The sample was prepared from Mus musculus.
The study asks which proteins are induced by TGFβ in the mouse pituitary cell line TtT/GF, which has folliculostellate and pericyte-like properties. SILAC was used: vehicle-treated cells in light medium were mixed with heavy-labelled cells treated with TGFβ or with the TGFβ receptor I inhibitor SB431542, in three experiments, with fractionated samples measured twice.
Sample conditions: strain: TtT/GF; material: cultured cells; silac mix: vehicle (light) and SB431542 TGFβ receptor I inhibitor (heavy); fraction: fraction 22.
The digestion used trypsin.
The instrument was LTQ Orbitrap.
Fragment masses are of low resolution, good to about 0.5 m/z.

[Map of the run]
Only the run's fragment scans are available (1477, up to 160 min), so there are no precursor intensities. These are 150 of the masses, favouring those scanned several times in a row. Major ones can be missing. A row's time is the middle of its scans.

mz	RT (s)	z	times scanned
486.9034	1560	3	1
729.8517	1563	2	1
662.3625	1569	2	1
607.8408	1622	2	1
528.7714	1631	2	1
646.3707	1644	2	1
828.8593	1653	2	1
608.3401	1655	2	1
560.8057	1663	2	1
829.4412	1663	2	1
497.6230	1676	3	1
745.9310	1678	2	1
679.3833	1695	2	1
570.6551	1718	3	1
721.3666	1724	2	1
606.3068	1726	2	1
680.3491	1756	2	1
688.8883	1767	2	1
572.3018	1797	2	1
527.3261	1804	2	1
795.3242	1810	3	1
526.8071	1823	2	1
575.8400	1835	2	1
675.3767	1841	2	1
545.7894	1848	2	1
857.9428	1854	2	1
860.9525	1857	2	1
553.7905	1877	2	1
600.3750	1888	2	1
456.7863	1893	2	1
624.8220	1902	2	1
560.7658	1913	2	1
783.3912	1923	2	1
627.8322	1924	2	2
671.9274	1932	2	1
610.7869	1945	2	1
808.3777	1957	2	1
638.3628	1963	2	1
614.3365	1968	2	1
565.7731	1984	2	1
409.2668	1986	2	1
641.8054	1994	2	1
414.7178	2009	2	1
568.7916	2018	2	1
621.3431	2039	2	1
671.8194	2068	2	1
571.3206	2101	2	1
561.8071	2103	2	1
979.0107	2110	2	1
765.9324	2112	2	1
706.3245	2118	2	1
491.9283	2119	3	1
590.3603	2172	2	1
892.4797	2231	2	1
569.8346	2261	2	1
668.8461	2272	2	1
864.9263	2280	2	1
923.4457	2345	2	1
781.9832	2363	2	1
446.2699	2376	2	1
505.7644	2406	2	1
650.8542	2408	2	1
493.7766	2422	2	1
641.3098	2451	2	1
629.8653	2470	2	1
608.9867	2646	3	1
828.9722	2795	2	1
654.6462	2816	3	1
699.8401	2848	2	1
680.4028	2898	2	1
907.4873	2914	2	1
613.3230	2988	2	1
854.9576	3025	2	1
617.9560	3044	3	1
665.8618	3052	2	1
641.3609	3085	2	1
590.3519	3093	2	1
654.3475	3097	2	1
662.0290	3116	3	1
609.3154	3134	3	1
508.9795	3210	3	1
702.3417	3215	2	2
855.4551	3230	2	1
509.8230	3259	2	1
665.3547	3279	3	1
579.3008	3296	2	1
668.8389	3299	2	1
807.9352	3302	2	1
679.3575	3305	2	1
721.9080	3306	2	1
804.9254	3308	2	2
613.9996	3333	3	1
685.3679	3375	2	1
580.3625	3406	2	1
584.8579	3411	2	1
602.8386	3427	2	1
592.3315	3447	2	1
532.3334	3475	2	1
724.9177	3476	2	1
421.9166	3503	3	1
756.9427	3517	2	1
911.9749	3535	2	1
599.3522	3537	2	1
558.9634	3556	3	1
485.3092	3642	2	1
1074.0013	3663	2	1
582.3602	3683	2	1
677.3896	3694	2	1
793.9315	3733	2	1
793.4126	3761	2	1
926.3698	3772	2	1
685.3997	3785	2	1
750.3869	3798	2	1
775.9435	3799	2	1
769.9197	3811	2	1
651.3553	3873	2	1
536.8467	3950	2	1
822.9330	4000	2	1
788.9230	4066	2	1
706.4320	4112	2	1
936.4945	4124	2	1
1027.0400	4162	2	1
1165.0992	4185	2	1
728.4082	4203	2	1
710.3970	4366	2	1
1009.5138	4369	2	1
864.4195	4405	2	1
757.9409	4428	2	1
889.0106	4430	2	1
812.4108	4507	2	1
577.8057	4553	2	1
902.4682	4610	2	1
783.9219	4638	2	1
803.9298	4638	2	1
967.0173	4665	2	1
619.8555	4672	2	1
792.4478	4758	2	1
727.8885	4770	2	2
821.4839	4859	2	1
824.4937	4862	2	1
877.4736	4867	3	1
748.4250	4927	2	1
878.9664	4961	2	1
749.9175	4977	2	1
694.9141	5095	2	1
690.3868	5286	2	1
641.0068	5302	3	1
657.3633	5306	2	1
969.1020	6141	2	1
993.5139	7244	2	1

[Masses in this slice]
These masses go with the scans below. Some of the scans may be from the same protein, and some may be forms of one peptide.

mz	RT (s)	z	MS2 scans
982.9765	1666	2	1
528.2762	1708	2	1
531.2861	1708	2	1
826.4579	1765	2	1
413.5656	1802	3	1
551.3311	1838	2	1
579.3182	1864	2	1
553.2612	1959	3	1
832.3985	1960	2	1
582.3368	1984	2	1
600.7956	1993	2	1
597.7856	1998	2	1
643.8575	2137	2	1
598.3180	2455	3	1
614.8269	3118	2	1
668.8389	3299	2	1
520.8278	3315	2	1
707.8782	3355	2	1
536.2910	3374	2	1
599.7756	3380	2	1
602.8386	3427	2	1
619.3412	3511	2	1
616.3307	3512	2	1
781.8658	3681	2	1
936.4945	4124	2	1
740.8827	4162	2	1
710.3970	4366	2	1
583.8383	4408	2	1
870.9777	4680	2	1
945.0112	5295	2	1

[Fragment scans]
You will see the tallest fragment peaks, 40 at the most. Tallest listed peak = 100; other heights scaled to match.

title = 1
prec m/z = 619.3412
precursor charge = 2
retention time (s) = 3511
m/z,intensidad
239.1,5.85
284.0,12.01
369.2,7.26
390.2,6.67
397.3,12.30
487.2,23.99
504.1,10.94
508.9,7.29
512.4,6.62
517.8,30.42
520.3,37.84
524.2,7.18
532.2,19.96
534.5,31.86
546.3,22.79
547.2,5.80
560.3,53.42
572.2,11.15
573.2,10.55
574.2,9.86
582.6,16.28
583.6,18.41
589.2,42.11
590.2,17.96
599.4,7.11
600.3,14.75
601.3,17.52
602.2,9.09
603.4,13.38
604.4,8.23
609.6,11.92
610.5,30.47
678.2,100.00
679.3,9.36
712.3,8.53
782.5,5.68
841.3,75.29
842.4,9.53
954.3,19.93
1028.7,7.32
Peaks accounted for: 284.0 [b3]; 369.2 [a4]; 397.3 [b4]; 524.2 [y5]; 532.2 [a5]; 534.5 [y10^2+]; 560.3 [b5]; 599.4 [b6-H2O]; 610.5 [precursor-H2O^2+]; 678.2 [y7]; 679.3 [y7 isotope]; 841.3 [y8]; 842.4 [y8 isotope]; 954.3 [y9]
Assignment: GILLYGPPGC[+57.0215]GK[+6.0201]
Estimated probability: 0.99
From: Vesicle-fusing ATPase (Nsf, P46460)

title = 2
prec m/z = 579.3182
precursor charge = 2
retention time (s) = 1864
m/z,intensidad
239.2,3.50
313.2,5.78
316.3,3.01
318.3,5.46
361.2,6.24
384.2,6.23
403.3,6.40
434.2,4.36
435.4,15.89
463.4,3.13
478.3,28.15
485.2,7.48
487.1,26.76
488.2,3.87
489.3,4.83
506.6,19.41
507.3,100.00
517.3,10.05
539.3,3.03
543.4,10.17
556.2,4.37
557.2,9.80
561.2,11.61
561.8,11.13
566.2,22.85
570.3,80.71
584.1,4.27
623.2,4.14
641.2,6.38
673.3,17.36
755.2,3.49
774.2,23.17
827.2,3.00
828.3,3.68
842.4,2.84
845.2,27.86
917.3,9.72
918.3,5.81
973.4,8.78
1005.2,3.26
Peaks accounted for: 313.2 [b3]; 316.3 [y2]; 384.2 [b4]; 403.3 [y3]; 478.3 [y9-H2O^2+]; 485.2 [b5]; 487.1 [y9^2+]; 517.3 [y4]; 557.2 [y5-NH3]; 566.2 [b6-H2O]; 570.3 [precursor-H2O^2+]; 584.1 [b6]; 623.2 [b7-H2O]; 641.2 [b7]; 673.3 [y6]; 755.2 [b8]; 774.2 [y7]; 828.3 [y8-NH3]; 842.4 [b9]; 845.2 [y8]; 973.4 [y9]
Assignment: ALQATVGNSYK[+6.0201]
Estimated probability: 0.99
From: Lysosome-associated membrane glycoprotein 1 (Lamp1, P11438)

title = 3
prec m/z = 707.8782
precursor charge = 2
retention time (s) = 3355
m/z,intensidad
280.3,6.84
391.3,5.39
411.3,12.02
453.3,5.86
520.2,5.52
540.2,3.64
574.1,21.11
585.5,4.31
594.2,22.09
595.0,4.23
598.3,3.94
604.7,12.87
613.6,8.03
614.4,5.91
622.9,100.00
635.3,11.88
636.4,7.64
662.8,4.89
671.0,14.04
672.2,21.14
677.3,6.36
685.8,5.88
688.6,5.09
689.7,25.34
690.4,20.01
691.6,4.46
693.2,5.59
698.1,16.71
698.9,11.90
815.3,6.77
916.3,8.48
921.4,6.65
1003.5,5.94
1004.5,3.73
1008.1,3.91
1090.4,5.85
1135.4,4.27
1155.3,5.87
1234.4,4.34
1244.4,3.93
Peaks accounted for: 280.3 [y2]; 411.3 [y3]; 574.1 [y4]; 594.2 [y10^2+]; 622.9 [y11^2+]; 672.2 [y12^2+]; 815.3 [y6]; 916.3 [y7]; 1003.5 [y8]; 1090.4 [y9]; 1135.4 [b11]; 1234.4 [b12]; 1244.4 [y11]
Assignment: AVGPSSTQLYMVR[+6.0201]
Estimated probability: 0.99
From: Cytoplasmic FMR1-interacting protein 1 (Cyfip1, Q7TMB8) (or a close relative)

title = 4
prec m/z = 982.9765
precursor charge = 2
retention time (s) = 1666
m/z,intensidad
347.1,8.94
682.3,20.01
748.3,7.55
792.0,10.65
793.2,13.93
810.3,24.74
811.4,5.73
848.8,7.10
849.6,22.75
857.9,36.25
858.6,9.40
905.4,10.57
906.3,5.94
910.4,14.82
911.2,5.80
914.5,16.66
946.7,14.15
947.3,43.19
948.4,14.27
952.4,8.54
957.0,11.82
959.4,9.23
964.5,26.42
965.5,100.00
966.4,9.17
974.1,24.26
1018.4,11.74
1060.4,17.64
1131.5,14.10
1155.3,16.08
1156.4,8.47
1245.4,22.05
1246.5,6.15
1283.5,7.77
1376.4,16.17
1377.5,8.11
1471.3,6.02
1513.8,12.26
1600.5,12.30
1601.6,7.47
Peaks accounted for: 347.1 [b3-H2O]; 682.3 [y6]; 793.2 [y7-NH3]; 810.3 [y7]; 811.4 [y7 isotope]; 848.8 [y15-H2O^2+]; 857.9 [y15^2+]; 905.4 [b8]; 906.3 [b8 isotope]; 914.5 [y16^2+]; 947.3 [y8]; 948.4 [y8 isotope]; 974.1 [precursor-H2O^2+]; 1018.4 [b9]; 1060.4 [y9]; 1131.5 [y10]; 1155.3 [b10]; 1156.4 [b10 isotope]; 1245.4 [y11]; 1246.5 [y11 isotope]; 1283.5 [b11]; 1376.4 [y12]; 1377.5 [y12 isotope]; 1471.3 [b13]; 1513.8 [y13]; 1600.5 [y14]; 1601.6 [y14 isotope]
Assignment: HLNSHMNALHQGMQANR[+6.0201]
Estimated probability: 0.99
From: Glucose-6-phosphate 1-dehydrogenase X (G6pdx, Q00612)

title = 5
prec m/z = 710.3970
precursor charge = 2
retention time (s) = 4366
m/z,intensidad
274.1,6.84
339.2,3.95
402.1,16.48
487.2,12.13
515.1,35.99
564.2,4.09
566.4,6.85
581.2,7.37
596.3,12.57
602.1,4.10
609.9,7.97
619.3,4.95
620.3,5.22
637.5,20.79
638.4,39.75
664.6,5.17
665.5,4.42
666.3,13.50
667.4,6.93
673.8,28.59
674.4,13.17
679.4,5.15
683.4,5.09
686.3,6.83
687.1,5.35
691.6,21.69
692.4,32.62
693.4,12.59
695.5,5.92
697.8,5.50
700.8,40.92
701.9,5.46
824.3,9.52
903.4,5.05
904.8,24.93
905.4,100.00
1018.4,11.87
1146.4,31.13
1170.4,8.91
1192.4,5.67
Peaks accounted for: 274.1 [b2]; 402.1 [b3]; 487.2 [a4]; 515.1 [b4]; 596.3 [y6]; 683.4 [a6]; 824.3 [b7]; 905.4 [y9]; 1018.4 [y10]; 1146.4 [y11]; 1170.4 [b11]
Assignment: LC[+57.0215]QIPVLGASMPK[+6.0201]
Estimated probability: 0.65
From: Latent-transforming growth factor beta-binding protein 1 (Ltbp1, Q8CG19), if the peptide is right

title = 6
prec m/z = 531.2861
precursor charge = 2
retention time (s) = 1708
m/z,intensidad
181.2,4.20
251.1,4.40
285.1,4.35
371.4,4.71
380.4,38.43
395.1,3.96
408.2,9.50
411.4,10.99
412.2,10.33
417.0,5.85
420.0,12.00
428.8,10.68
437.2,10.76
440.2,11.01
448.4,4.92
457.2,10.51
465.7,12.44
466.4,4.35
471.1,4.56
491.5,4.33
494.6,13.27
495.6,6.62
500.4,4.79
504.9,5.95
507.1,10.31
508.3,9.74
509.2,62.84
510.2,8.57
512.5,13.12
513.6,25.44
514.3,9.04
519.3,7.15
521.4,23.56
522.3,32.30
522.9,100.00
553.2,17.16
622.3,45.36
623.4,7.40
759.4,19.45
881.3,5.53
Peaks accounted for: 181.2 [y1]; 285.1 [b3-H2O]; 380.4 [y6^2+]; 408.2 [y3]; 437.2 [y7^2+]; 440.2 [b4]; 465.7 [y8^2+]; 509.2 [y4]; 510.2 [y4 isotope]; 522.3 [precursor-H2O^2+]; 553.2 [b5]; 622.3 [y5]; 623.4 [y5 isotope]; 759.4 [y6]; 881.3 [b8]
Assignment: MGNHLTNLR[+6.0201]
Estimated probability: 0.99
From: Ferritin light chain 1 (Ftl1, P29391)

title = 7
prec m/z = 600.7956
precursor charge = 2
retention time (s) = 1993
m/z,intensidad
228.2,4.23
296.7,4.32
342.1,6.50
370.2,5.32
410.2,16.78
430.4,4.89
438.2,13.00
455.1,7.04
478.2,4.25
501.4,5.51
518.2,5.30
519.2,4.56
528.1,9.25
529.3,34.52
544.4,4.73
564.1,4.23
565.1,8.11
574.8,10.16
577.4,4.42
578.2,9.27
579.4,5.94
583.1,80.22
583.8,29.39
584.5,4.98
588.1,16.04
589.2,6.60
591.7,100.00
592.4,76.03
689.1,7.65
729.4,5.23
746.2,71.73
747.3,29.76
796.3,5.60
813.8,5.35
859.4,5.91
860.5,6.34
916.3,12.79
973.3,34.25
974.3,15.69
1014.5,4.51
Peaks accounted for: 342.1 [b4]; 370.2 [y3]; 438.2 [b5-NH3]; 455.1 [b5]; 544.4 [y11^2+]; 588.1 [y5]; 589.2 [y5 isotope]; 591.7 [precursor-H2O^2+]; 689.1 [y6]; 746.2 [y7]; 747.3 [y7 isotope]; 859.4 [y8]; 916.3 [y9]; 973.3 [y10]; 974.3 [y10 isotope]
Assignment: LNGGLGTSMGC[+57.0215]K[+6.0201]
Estimated probability: 0.99
From: UTP--glucose-1-phosphate uridylyltransferase (Ugp2, Q91ZJ5)

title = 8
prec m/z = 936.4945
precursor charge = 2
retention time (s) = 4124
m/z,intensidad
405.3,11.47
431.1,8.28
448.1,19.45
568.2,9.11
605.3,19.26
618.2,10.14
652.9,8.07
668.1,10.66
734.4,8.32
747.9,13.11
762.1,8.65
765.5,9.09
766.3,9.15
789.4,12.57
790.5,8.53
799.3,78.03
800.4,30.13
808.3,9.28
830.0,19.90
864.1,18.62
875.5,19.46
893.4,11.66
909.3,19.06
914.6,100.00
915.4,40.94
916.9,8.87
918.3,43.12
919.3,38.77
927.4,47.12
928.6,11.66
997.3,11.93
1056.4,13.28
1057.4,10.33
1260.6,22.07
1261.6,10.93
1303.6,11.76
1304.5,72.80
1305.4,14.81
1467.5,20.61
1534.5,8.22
Peaks accounted for: 405.3 [b3]; 568.2 [b4]; 652.9 [y13^2+]; 734.4 [y14^2+]; 762.1 [b6-NH3]; 875.5 [y9]; 909.3 [b7-NH3]; 927.4 [precursor-H2O^2+]; 997.3 [b8]; 1304.5 [y13]; 1305.4 [y13 isotope]; 1467.5 [y14]; 1534.5 [b14]
Assignment: LYQYPNFAGPQAALANK[+6.0201]
Estimated probability: 0.55
From: Eukaryotic translation initiation factor 2A (Eif2a, Q8BJW6), if the peptide is right

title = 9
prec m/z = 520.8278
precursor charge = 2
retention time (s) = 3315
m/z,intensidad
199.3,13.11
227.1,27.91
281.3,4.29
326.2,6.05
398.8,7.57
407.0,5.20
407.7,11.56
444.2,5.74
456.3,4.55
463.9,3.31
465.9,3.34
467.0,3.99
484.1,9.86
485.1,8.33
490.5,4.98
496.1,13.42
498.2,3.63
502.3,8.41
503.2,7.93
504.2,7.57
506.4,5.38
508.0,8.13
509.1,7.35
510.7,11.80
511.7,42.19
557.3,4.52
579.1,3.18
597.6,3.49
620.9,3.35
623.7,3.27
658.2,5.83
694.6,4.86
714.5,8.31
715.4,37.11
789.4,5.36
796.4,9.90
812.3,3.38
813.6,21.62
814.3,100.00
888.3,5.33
Peaks accounted for: 199.3 [a2]; 227.1 [b2]; 326.2 [b3]; 407.7 [y7^2+]; 444.2 [y3]; 484.1 [b5]; 511.7 [precursor-H2O^2+]; 557.3 [y4]; 579.1 [b6-H2O]; 658.2 [y5]; 715.4 [y6]; 796.4 [y7-H2O]; 814.3 [y7]; 888.3 [b8]
Assignment: LLVGTLYQK[+6.0201]
Estimated probability: 0.99
From: Serum paraoxonase/arylesterase 2 (Pon2, Q62086)

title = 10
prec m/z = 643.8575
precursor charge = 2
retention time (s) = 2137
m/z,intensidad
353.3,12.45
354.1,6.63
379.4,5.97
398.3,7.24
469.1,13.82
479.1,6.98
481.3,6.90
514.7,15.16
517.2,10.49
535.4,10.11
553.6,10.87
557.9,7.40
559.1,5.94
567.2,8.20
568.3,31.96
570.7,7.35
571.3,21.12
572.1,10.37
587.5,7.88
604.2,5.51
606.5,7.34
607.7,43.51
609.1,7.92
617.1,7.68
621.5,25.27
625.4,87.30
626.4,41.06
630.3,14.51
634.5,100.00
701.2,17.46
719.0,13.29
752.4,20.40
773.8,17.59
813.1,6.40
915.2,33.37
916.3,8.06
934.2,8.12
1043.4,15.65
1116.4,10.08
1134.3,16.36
Peaks accounted for: 353.3 [y3]; 481.3 [y4]; 517.2 [b6-H2O]; 557.9 [y11^2+]; 568.3 [y5]; 630.3 [b7-H2O]; 634.5 [precursor-H2O^2+]; 701.2 [b8-H2O]; 752.4 [y7]; 915.2 [y8]; 934.2 [b10]; 1043.4 [y10]; 1116.4 [b12-H2O]; 1134.3 [b12]
Assignment: ATAGAYIASQTVK[+6.0201]
Estimated probability: 0.99
From: Proteasome subunit beta type-5 (Psmb5, O55234)

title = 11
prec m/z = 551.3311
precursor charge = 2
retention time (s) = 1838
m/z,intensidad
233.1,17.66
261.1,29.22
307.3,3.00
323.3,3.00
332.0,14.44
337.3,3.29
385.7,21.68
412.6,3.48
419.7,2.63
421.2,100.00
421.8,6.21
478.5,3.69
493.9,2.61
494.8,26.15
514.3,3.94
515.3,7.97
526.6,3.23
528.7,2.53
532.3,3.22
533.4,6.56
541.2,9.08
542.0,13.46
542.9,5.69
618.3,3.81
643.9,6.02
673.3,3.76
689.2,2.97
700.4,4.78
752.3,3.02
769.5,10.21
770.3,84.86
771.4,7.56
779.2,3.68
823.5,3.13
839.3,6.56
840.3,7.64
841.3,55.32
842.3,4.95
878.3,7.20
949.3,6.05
Peaks accounted for: 233.1 [a2]; 261.1 [b2]; 323.3 [y3]; 332.0 [b3]; 385.7 [y7^2+]; 421.2 [y8^2+]; 494.8 [y9^2+]; 541.2 [y5-H2O]; 542.0 [precursor-H2O^2+]; 673.3 [y6]; 770.3 [y7]; 771.4 [y7 isotope]; 779.2 [b7]; 841.3 [y8]; 842.3 [y8 isotope]; 878.3 [b8]; 949.3 [b9]
Assignment: IFAPNHVVAK[+6.0201]
Estimated probability: 0.99
From: Large ribosomal subunit protein eL20 (Rpl18a, P62717)

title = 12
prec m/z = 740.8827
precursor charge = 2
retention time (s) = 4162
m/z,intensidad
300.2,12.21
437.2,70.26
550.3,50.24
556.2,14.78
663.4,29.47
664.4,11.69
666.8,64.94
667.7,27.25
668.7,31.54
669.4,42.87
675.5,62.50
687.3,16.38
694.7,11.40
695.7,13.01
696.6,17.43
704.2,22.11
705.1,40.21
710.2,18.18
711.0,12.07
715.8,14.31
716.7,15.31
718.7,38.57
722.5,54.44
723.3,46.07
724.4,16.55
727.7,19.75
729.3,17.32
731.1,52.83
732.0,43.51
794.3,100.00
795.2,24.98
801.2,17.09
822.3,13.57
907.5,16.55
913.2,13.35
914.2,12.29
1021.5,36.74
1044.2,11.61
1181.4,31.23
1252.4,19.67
Peaks accounted for: 300.2 [b3]; 437.2 [y4]; 550.3 [y5]; 556.2 [b5-H2O]; 663.4 [y6]; 664.4 [y6 isotope]; 675.5 [y12^2+]; 687.3 [b6]; 794.3 [y7]; 795.2 [y7 isotope]; 801.2 [b7-NH3]; 907.5 [y8]; 913.2 [b8-H2O]; 1021.5 [y9]; 1044.2 [b9]; 1181.4 [y10]; 1252.4 [y11]
Assignment: MPAC[+57.0215]NIMLLGAQR[+6.0201]
Estimated probability: 0.99
From: U4/U6 small nuclear ribonucleoprotein Prp31 (Prpf31, Q8CCF0)

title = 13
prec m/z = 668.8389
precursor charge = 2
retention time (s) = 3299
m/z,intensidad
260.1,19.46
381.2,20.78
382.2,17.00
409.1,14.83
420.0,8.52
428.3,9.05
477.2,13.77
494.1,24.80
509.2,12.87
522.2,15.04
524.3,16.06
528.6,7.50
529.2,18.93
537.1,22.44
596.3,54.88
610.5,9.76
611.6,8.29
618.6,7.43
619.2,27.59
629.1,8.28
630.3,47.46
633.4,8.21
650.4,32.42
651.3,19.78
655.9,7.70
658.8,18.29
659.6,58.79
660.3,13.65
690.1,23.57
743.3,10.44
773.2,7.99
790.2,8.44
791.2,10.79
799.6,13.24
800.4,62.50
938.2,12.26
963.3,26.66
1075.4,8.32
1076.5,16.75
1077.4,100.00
Peaks accounted for: 260.1 [b2]; 509.2 [a4]; 529.2 [y4]; 537.1 [b4]; 619.2 [y10^2+]; 630.3 [y5]; 659.6 [precursor-H2O^2+]; 743.3 [y6]; 790.2 [b7-H2O]; 791.2 [b7-NH3]; 800.4 [y7]; 963.3 [y8]; 1077.4 [y9]
Assignment: VC[+57.0215]NYGLTFTQK[+6.0201]
Estimated probability: 0.99
From: Non-selective voltage-gated ion channel VDAC3 (Vdac3, Q60931)

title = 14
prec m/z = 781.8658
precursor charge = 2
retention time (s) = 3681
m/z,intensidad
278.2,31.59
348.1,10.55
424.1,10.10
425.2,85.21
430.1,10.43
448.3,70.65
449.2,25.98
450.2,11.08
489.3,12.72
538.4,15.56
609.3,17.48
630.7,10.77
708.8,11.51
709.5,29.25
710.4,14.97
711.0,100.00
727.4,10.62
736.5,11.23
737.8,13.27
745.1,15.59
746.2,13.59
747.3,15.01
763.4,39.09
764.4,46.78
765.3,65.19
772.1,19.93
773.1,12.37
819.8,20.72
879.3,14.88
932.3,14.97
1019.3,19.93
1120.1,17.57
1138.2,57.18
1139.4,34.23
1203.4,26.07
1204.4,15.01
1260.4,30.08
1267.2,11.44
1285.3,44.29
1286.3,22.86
Peaks accounted for: 278.2 [y2]; 425.2 [y3]; 609.3 [y5]; 630.7 [y11^2+]; 711.0 [y12^2+]; 772.1 [y6]; 932.3 [y7]; 1019.3 [y8]; 1120.1 [b11-H2O]; 1138.2 [b11]; 1139.4 [b11 isotope]; 1203.4 [y10]; 1204.4 [y10 isotope]; 1260.4 [y11]; 1267.2 [b12-H2O]; 1285.3 [b12]; 1286.3 [b12 isotope]
Assignment: AAC[+57.0215]GPSSC[+57.0215]YALFPR[+6.0201]
Estimated probability: 0.99
From: Endosialin (Cd248, Q91V98)

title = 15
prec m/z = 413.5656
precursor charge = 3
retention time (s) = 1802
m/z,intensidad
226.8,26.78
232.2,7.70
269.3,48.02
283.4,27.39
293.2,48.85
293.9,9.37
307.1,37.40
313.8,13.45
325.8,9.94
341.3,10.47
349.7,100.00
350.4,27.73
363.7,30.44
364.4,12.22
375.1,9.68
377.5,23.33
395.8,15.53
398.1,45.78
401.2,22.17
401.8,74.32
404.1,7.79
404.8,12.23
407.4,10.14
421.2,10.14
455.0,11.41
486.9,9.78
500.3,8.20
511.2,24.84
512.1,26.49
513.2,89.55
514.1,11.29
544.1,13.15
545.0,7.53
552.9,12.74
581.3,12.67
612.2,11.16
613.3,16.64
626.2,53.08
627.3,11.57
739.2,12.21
Peaks accounted for: 307.1 [b5^2+]; 313.8 [y5^2+]; 363.7 [b6^2+]; 398.1 [y3]; 421.2 [b7^2+]; 486.9 [b8^2+]; 500.3 [b4]; 513.2 [y4]; 514.1 [y4 isotope]; 544.1 [b9^2+]; 613.3 [b5]; 626.2 [y5]; 627.3 [y5 isotope]
Assignment: HK[+6.0201]PMLIDMNK[+6.0201]
Estimated probability: 0.99
From: Plectin (Plec, Q9QXS1)

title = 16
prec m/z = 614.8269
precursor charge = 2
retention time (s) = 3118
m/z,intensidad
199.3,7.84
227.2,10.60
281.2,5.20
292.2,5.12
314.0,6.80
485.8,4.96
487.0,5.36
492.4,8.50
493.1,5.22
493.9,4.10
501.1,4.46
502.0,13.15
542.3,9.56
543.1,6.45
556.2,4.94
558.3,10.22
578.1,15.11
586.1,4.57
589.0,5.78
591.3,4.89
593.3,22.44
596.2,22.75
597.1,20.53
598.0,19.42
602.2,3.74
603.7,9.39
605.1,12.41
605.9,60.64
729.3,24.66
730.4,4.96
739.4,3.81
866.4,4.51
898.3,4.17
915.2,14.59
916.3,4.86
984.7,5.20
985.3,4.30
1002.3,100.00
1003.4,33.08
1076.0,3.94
Peaks accounted for: 199.3 [a2]; 227.2 [b2]; 281.2 [y2]; 314.0 [b3]; 502.0 [y8^2+]; 558.3 [y4 or y9^2+]; 596.2 [b5-H2O]; 605.9 [precursor-H2O^2+]; 729.3 [y6]; 730.4 [y6 isotope]; 898.3 [y7-NH3]; 915.2 [y7]; 916.3 [y7 isotope]; 985.3 [y8-NH3]; 1002.3 [y8]; 1003.4 [y8 isotope]
Assignment: LISWNGNYQK[+6.0201]
Estimated probability: 0.99
From: Echinoderm microtubule-associated protein-like 1 (Eml1, Q05BC3)

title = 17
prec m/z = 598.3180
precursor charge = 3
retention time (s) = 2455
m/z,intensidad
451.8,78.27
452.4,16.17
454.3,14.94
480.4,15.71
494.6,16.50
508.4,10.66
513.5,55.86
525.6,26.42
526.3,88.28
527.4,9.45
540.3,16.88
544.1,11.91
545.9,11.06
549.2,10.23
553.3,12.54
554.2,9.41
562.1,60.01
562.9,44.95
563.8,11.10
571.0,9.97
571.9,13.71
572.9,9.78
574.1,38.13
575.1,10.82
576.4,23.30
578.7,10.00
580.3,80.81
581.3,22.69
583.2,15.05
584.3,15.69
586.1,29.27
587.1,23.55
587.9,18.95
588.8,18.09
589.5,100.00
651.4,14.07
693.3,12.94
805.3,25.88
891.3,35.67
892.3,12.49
Peaks accounted for: 451.8 [y10^2+]; 480.4 [y11^2+]; 571.9 [b14^2+]; 574.1 [b7-H2O]; 575.1 [b7-H2O isotope]; 651.4 [y7]; 693.3 [y16^2+]; 805.3 [y9]; 891.3 [b11]; 892.3 [b11 isotope]
Assignment: VGPPGPSGNAGPPGPPGPVGK
Estimated probability: 0.90
From: Collagen alpha-1(I) chain (Col1a1, P11087)

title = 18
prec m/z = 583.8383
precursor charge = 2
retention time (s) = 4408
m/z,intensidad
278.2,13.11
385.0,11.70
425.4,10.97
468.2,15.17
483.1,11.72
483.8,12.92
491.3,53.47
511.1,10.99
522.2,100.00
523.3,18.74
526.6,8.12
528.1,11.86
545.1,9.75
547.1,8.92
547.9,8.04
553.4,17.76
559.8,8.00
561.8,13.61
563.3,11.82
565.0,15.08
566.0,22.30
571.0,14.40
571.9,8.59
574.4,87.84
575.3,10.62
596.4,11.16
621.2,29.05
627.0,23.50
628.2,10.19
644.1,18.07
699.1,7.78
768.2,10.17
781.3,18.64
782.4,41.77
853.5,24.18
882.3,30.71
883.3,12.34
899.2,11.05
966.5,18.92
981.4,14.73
Peaks accounted for: 468.2 [y4]; 483.8 [y8^2+]; 553.4 [b5-H2O]; 574.4 [precursor-H2O^2+]; 596.4 [y5]; 782.4 [y6]; 853.5 [y7]; 966.5 [y8]
Assignment: SLLAWQSLSR[+6.0201]
Estimated probability: 0.99
From: Plectin (Plec, Q9QXS1)

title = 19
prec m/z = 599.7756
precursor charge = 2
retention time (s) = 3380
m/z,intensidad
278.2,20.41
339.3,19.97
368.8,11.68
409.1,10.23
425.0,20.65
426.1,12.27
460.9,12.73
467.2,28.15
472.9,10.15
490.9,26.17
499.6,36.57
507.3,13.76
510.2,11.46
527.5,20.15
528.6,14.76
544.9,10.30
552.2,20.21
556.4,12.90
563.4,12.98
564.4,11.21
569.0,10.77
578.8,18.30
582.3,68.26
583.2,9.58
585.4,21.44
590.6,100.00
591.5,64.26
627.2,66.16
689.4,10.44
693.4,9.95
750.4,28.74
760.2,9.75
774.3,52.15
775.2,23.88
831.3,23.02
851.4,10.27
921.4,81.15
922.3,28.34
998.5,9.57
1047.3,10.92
Peaks accounted for: 278.2 [b2]; 339.3 [y3]; 425.0 [b3]; 467.2 [y4]; 590.6 [precursor-H2O^2+]; 627.2 [y5]; 774.3 [y6]; 775.2 [y6 isotope]; 921.4 [y7]; 922.3 [y7 isotope]
Assignment: YNFFC[+57.0215]QGTR[+6.0201]
Estimated probability: 0.99
From: Very long chain fatty acid elongase 5 (Elovl5, Q8BHI7)

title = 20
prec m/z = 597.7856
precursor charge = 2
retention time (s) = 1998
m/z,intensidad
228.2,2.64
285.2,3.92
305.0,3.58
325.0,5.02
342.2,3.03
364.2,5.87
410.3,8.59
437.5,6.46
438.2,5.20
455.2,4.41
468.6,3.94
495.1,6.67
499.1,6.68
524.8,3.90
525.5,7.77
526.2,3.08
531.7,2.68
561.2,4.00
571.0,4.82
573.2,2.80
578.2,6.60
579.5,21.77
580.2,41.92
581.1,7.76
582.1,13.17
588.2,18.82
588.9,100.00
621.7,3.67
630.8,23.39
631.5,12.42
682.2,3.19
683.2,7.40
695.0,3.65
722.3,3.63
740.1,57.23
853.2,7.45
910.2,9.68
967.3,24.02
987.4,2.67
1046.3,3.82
Against scan 7, this peptide measures about 6.02 Da lighter. The peaks in common include that scan's b5. Shifted by that mass: that scan's y5 to 582.1, y7 to 740.1, y8 to 853.2, y9 to 910.2, y10 to 967.3.
Peaks accounted for: 285.2 [b3]; 325.0 [b4-NH3]; 455.2 [b5]; 495.1 [y4]; 582.1 [y5]; 588.9 [precursor-H2O^2+]; 682.2 [b8-H2O]; 722.3 [y7-H2O]; 740.1 [y7]; 853.2 [y8]; 910.2 [y9]; 967.3 [y10]
Assignment: LNGGLGTSMGC[+57.0215]K
Estimated probability: 0.99
From: UTP--glucose-1-phosphate uridylyltransferase (Ugp2, Q91ZJ5)

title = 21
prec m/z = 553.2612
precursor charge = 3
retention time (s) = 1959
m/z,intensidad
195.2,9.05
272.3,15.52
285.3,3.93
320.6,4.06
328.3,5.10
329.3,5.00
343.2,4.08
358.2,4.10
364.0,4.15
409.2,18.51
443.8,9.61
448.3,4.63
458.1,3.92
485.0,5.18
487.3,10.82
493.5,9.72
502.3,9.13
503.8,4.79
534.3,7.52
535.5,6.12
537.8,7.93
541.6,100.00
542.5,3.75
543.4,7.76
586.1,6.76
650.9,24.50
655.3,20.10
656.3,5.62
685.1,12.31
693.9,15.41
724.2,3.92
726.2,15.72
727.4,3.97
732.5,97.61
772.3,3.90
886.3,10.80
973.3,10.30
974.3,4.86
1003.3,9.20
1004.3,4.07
Peaks accounted for: 195.2 [b2]; 272.3 [y2]; 328.3 [y5^2+]; 343.2 [b6^2+]; 409.2 [y3]; 443.8 [y7^2+]; 487.3 [y8^2+]; 493.5 [b9-H2O^2+ or b9-NH3^2+]; 502.3 [b9^2+]; 534.3 [y13^3+]; 586.1 [b5]; 650.9 [y11^2+]; 655.3 [y5]; 656.3 [y5 isotope]; 685.1 [b6]; 693.9 [b12^2+]; 726.2 [y6]; 727.4 [y6 isotope]; 732.5 [y12^2+]; 772.3 [b7]; 886.3 [y7]; 973.3 [y8]; 974.3 [y8 isotope]; 1003.3 [b9]; 1004.3 [b9 isotope]
Assignment: GHYNNVSC[+57.0215]AVFHPR
Estimated probability: 0.99
From: Coatomer subunit alpha (Copa, Q8CIE6)

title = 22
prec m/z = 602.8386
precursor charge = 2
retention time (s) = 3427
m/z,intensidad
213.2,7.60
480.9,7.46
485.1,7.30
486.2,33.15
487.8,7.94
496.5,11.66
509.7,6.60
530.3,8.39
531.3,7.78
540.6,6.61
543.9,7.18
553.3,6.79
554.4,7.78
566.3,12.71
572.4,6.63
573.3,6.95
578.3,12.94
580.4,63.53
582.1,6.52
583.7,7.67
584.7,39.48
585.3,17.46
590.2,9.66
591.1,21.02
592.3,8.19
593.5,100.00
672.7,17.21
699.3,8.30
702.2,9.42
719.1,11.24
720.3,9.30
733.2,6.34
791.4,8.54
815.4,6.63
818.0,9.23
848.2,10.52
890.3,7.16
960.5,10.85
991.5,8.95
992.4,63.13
Peaks accounted for: no assignments
Assignment: none found

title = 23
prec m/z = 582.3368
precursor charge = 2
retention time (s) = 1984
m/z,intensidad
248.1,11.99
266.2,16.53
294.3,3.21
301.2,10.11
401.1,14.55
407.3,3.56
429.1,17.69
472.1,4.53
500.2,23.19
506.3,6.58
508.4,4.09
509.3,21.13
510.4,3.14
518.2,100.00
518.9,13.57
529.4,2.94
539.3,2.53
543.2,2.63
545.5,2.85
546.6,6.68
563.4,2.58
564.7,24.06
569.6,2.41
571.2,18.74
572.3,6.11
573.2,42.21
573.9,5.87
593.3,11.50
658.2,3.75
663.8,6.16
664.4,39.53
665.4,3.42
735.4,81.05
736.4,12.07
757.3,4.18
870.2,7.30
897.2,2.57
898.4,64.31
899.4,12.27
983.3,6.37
Peaks accounted for: 248.1 [b3-H2O]; 266.2 [b3]; 401.1 [a4]; 407.3 [y3]; 429.1 [b4]; 472.1 [a5]; 500.2 [b5]; 506.3 [y4]; 509.3 [y9-H2O^2+]; 518.2 [y9^2+]; 543.2 [a6]; 571.2 [b6]; 572.3 [b6 isotope]; 573.2 [precursor-H2O^2+]; 593.3 [y5]; 658.2 [b7]; 664.4 [y6]; 665.4 [y6 isotope]; 735.4 [y7]; 736.4 [y7 isotope]; 757.3 [b8]; 870.2 [b9]; 898.4 [y8]; 899.4 [y8 isotope]; 983.3 [b10]
Assignment: AGHYAASVIIR[+6.0201]
Estimated probability: 0.99
From: Adenosine kinase (Adk, P55264)

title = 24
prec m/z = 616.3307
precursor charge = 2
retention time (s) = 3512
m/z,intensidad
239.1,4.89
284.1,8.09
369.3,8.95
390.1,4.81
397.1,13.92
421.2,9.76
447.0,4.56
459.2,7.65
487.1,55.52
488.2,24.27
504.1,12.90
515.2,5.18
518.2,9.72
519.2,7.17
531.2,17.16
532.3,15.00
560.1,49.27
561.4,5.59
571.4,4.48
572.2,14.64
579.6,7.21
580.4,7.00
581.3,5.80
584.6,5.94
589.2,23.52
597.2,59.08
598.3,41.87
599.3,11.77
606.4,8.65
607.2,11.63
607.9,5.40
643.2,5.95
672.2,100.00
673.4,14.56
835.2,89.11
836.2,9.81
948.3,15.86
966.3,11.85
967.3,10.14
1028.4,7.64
Against scan 1, the neutral mass is about 6.02 Da lighter. The peaks in common include scan 1's b3, b4 and b5. Shifted by that mass, divided by the ion's charge: that scan's y5 to 518.2, y7 to 672.2, y8 to 835.2, y9 to 948.3, y10^2+ to 531.2.
Peaks accounted for: 284.1 [b3]; 397.1 [b4]; 421.2 [y4]; 518.2 [y5]; 531.2 [y10^2+]; 560.1 [b5]; 607.2 [precursor-H2O^2+]; 672.2 [y7]; 673.4 [y7 isotope]; 835.2 [y8]; 836.2 [y8 isotope]; 948.3 [y9]; 1028.4 [b10]
Assignment: GILLYGPPGC[+57.0215]GK
Estimated probability: 0.99
From: Vesicle-fusing ATPase (Nsf, P46460)

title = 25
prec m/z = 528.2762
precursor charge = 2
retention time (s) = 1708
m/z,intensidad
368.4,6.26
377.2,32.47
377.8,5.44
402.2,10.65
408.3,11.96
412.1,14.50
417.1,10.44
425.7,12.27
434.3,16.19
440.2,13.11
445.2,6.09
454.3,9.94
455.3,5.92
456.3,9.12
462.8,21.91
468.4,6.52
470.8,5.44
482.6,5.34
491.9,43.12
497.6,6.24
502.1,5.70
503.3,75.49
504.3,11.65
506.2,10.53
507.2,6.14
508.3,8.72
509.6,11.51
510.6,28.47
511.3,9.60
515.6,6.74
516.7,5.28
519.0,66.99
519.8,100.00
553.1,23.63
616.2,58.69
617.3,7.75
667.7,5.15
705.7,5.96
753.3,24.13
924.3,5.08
Against scan 6, the neutral mass is about 6.02 Da lighter. Recurring here: that scan's b4 and b5. Shifted by that mass, divided by the ion's charge: scan 6's y3 to 402.2, y4 to 503.3, y5 to 616.2, y6 to 753.3, y6^2+ to 377.2.
Peaks accounted for: 377.2 [y6^2+]; 402.2 [y3]; 412.1 [a4]; 434.3 [y7^2+]; 440.2 [b4]; 462.8 [y8^2+]; 503.3 [y4]; 504.3 [y4 isotope]; 519.0 [precursor-H2O^2+]; 553.1 [b5]; 616.2 [y5]; 617.3 [y5 isotope]; 753.3 [y6]; 924.3 [y8]
Assignment: MGNHLTNLR
Estimated probability: 0.99
From: Ferritin light chain 1 (Ftl1, P29391)

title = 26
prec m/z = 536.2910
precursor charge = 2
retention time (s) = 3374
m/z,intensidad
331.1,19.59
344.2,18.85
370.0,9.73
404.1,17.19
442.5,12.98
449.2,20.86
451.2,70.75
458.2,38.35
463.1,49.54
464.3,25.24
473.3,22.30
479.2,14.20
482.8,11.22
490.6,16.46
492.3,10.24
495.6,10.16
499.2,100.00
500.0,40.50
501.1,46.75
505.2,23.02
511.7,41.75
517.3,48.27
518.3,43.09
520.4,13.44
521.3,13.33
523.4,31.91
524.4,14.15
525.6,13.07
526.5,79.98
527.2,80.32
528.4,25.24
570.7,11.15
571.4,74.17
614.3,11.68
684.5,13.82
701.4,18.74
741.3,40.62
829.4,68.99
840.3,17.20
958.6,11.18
Peaks accounted for: 331.1 [b3]; 344.2 [y2]; 451.2 [y7^2+]; 458.2 [y3]; 501.1 [b5]; 527.2 [precursor-H2O^2+]; 571.4 [y4]; 614.3 [b6]; 684.5 [y5]; 741.3 [y6]; 958.6 [y8]
Assignment: LGC[+57.0215]GILNYR[+6.0201]
Estimated probability: 0.99
From: Presequence protease, mitochondrial (Pitrm1, Q8K411)

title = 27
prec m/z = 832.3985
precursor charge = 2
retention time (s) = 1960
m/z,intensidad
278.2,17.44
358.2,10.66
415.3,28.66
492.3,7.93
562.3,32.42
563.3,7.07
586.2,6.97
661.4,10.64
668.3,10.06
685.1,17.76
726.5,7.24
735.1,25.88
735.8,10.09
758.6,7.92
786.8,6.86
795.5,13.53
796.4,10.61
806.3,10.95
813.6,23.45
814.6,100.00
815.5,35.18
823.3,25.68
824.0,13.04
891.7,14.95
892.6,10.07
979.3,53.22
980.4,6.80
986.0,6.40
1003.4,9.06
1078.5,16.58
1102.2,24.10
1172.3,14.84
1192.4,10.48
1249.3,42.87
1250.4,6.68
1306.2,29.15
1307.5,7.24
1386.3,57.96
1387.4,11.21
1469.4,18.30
Relative to scan 21, this peptide measures about 6.02 Da heavier. The peaks in common include that scan's b5, b6 and b9. Shifted by that mass, divided by the ion's charge: that scan's y2 to 278.2, y3 to 415.3, y5 to 661.4, y8 to 979.3, y12^2+ to 735.1.
Peaks accounted for: 278.2 [y2]; 358.2 [b3]; 415.3 [y3]; 562.3 [y4]; 563.3 [y4 isotope]; 586.2 [b5]; 661.4 [y5]; 668.3 [b6-NH3]; 685.1 [b6]; 726.5 [y12-H2O^2+]; 735.1 [y12^2+]; 823.3 [precursor-H2O^2+]; 979.3 [y8]; 980.4 [y8 isotope]; 1003.4 [b9]; 1078.5 [y9]; 1102.2 [b10]; 1192.4 [y10]; 1249.3 [b11]; 1250.4 [b11 isotope]; 1306.2 [y11]; 1386.3 [b12]; 1387.4 [b12 isotope]; 1469.4 [y12]
Assignment: GHYNNVSC[+57.0215]AVFHPR[+6.0201]
Estimated probability: 0.99
From: Coatomer subunit alpha (Copa, Q8CIE6)

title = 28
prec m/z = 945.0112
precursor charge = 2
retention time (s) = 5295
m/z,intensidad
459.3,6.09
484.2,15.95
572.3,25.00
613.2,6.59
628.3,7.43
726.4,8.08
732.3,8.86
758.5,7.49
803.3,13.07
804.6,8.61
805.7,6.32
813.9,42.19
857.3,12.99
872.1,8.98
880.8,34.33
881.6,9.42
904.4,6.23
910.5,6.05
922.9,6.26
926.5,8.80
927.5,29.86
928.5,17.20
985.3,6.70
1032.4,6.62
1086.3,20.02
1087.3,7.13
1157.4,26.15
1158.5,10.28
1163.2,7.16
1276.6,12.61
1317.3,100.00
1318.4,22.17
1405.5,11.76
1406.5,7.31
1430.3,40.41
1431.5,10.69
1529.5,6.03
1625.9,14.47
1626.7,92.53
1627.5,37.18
Peaks accounted for: 459.3 [b5]; 484.2 [y4]; 572.3 [b6]; 613.2 [y5]; 726.4 [y6]; 732.3 [b7]; 803.3 [b8]; 813.9 [y14^2+]; 857.3 [y7]; 872.1 [y15-H2O^2+]; 880.8 [y15^2+]; 904.4 [b9]; 985.3 [y8]; 1032.4 [b10]; 1086.3 [y9]; 1087.3 [y9 isotope]; 1157.4 [y10]; 1158.5 [y10 isotope]; 1163.2 [b11]; 1276.6 [b12]; 1317.3 [y11]; 1318.4 [y11 isotope]; 1405.5 [b13]; 1406.5 [b13 isotope]; 1430.3 [y12]; 1431.5 [y12 isotope]; 1529.5 [y13]; 1626.7 [y14]; 1627.5 [y14 isotope]
Assignment: AGK[+6.0201]PVIC[+57.0215]ATQMLESMIK[+6.0201]
Estimated probability: 0.99
From: Pyruvate kinase PKM (Pkm, P52480)

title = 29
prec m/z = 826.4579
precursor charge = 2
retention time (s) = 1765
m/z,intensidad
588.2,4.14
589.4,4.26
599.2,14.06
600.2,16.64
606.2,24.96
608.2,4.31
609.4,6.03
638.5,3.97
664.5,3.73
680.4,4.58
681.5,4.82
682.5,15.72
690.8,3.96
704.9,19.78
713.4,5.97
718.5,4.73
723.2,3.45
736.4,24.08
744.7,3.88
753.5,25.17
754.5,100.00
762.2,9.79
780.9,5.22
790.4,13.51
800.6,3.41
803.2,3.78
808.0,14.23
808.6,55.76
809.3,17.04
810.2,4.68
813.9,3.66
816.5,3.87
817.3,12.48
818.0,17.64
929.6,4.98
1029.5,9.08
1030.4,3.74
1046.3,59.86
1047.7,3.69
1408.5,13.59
Peaks accounted for: 588.2 [b6-H2O]; 589.4 [b6-NH3]; 606.2 [b6]; 609.4 [y5]; 713.4 [y13^2+]; 723.2 [y6]; 753.5 [b14^2+]; 816.5 [b8]; 817.3 [precursor-H2O^2+]; 929.6 [b9]; 1029.5 [y9-NH3]; 1030.4 [y9-NH3 isotope]; 1046.3 [y9]; 1408.5 [b13 or y13-NH3]
Assignment: LLANGHPILNNNHPK
Estimated probability: 0.99
From: Ceramide synthase 2 (Cers2, Q924Z4)

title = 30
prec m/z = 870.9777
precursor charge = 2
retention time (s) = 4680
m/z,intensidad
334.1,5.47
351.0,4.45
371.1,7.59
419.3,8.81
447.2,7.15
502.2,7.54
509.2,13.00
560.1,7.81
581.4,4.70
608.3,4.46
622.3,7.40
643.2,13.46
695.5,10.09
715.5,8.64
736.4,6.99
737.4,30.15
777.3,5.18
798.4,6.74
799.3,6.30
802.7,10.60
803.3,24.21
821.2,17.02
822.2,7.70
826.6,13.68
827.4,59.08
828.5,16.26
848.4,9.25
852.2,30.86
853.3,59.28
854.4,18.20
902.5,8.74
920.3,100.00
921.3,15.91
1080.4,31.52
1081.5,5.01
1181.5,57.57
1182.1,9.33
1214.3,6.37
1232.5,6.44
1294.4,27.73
Peaks accounted for: 351.0 [y3]; 447.2 [b4]; 509.2 [y5]; 560.1 [b5]; 622.3 [y6]; 643.2 [b6-H2O]; 736.4 [y7]; 803.3 [b7-H2O]; 821.2 [b7]; 822.2 [b7 isotope]; 920.3 [y9]; 921.3 [y9 isotope]; 1080.4 [y10]; 1081.5 [y10 isotope]; 1181.5 [y11]; 1214.3 [b11-H2O]; 1232.5 [b11]; 1294.4 [y12]
Assignment: LGYILTC[+57.0215]PSNLGTGLR[+6.0201]
Estimated probability: 0.99
From: Creatine kinase B-type (Ckb, Q04447) (or a close relative)

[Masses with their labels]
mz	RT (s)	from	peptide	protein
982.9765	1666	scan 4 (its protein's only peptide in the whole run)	HLNSHMNALHQGMQANR[+6.0201]	G6pdx (rests on one peptide)
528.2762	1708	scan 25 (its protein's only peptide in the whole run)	MGNHLTNLR	Ftl1 (rests on one peptide)
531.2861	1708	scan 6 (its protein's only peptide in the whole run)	MGNHLTNLR[+6.0201]	Ftl1 (rests on one peptide)
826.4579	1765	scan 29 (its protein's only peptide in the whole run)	LLANGHPILNNNHPK	Cers2 (rests on one peptide)
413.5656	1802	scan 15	HK[+6.0201]PMLIDMNK[+6.0201]	Plec
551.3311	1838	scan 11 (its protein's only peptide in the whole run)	IFAPNHVVAK[+6.0201]	Rpl18a (rests on one peptide)
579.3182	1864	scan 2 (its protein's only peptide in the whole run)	ALQATVGNSYK[+6.0201]	Lamp1 (rests on one peptide)
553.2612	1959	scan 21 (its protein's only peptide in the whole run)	GHYNNVSC[+57.0215]AVFHPR	Copa (rests on one peptide)
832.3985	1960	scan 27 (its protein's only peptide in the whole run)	GHYNNVSC[+57.0215]AVFHPR[+6.0201]	Copa (rests on one peptide)
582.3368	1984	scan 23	AGHYAASVIIR[+6.0201]	Adk
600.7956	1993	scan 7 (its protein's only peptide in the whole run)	LNGGLGTSMGC[+57.0215]K[+6.0201]	Ugp2 (rests on one peptide)
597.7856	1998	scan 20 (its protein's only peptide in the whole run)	LNGGLGTSMGC[+57.0215]K	Ugp2 (rests on one peptide)
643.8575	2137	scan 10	ATAGAYIASQTVK[+6.0201]	Psmb5
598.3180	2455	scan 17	VGPPGPSGNAGPPGPPGPVGK	Col1a1
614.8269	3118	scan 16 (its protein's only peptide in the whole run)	LISWNGNYQK[+6.0201]	Eml1 (rests on one peptide)
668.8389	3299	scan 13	VC[+57.0215]NYGLTFTQK[+6.0201]	Vdac3
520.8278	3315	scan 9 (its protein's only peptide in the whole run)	LLVGTLYQK[+6.0201]	Pon2 (rests on one peptide)
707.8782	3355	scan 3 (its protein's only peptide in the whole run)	AVGPSSTQLYMVR[+6.0201]	Cyfip1 (or a close relative) (rests on one peptide)
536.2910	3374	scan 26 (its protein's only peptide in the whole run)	LGC[+57.0215]GILNYR[+6.0201]	Pitrm1 (rests on one peptide)
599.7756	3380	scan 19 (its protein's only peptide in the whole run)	YNFFC[+57.0215]QGTR[+6.0201]	Elovl5 (rests on one peptide)
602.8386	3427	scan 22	unassigned	-
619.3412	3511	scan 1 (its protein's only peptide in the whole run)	GILLYGPPGC[+57.0215]GK[+6.0201]	Nsf (rests on one peptide)
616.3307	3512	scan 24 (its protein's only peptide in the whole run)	GILLYGPPGC[+57.0215]GK	Nsf (rests on one peptide)
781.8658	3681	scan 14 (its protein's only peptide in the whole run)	AAC[+57.0215]GPSSC[+57.0215]YALFPR[+6.0201]	Cd248 (rests on one peptide)
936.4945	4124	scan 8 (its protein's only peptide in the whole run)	LYQYPNFAGPQAALANK[+6.0201] (uncertain)	Eif2a, if the peptide is right (rests on one peptide)
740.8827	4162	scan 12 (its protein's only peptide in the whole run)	MPAC[+57.0215]NIMLLGAQR[+6.0201]	Prpf31 (rests on one peptide)
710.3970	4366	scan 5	LC[+57.0215]QIPVLGASMPK[+6.0201] (uncertain)	Ltbp1, if the peptide is right
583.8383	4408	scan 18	SLLAWQSLSR[+6.0201]	Plec
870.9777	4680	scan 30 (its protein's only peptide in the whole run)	LGYILTC[+57.0215]PSNLGTGLR[+6.0201]	Ckb (or a close relative) (rests on one peptide)
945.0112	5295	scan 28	AGK[+6.0201]PVIC[+57.0215]ATQMLESMIK[+6.0201]	Pkm

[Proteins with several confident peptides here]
- Scans 15 and 18: 2 peptides of Plectin (Plec, Q9QXS1). These scans cover residues 348-357 and 1037-1046 of its 4691 residues.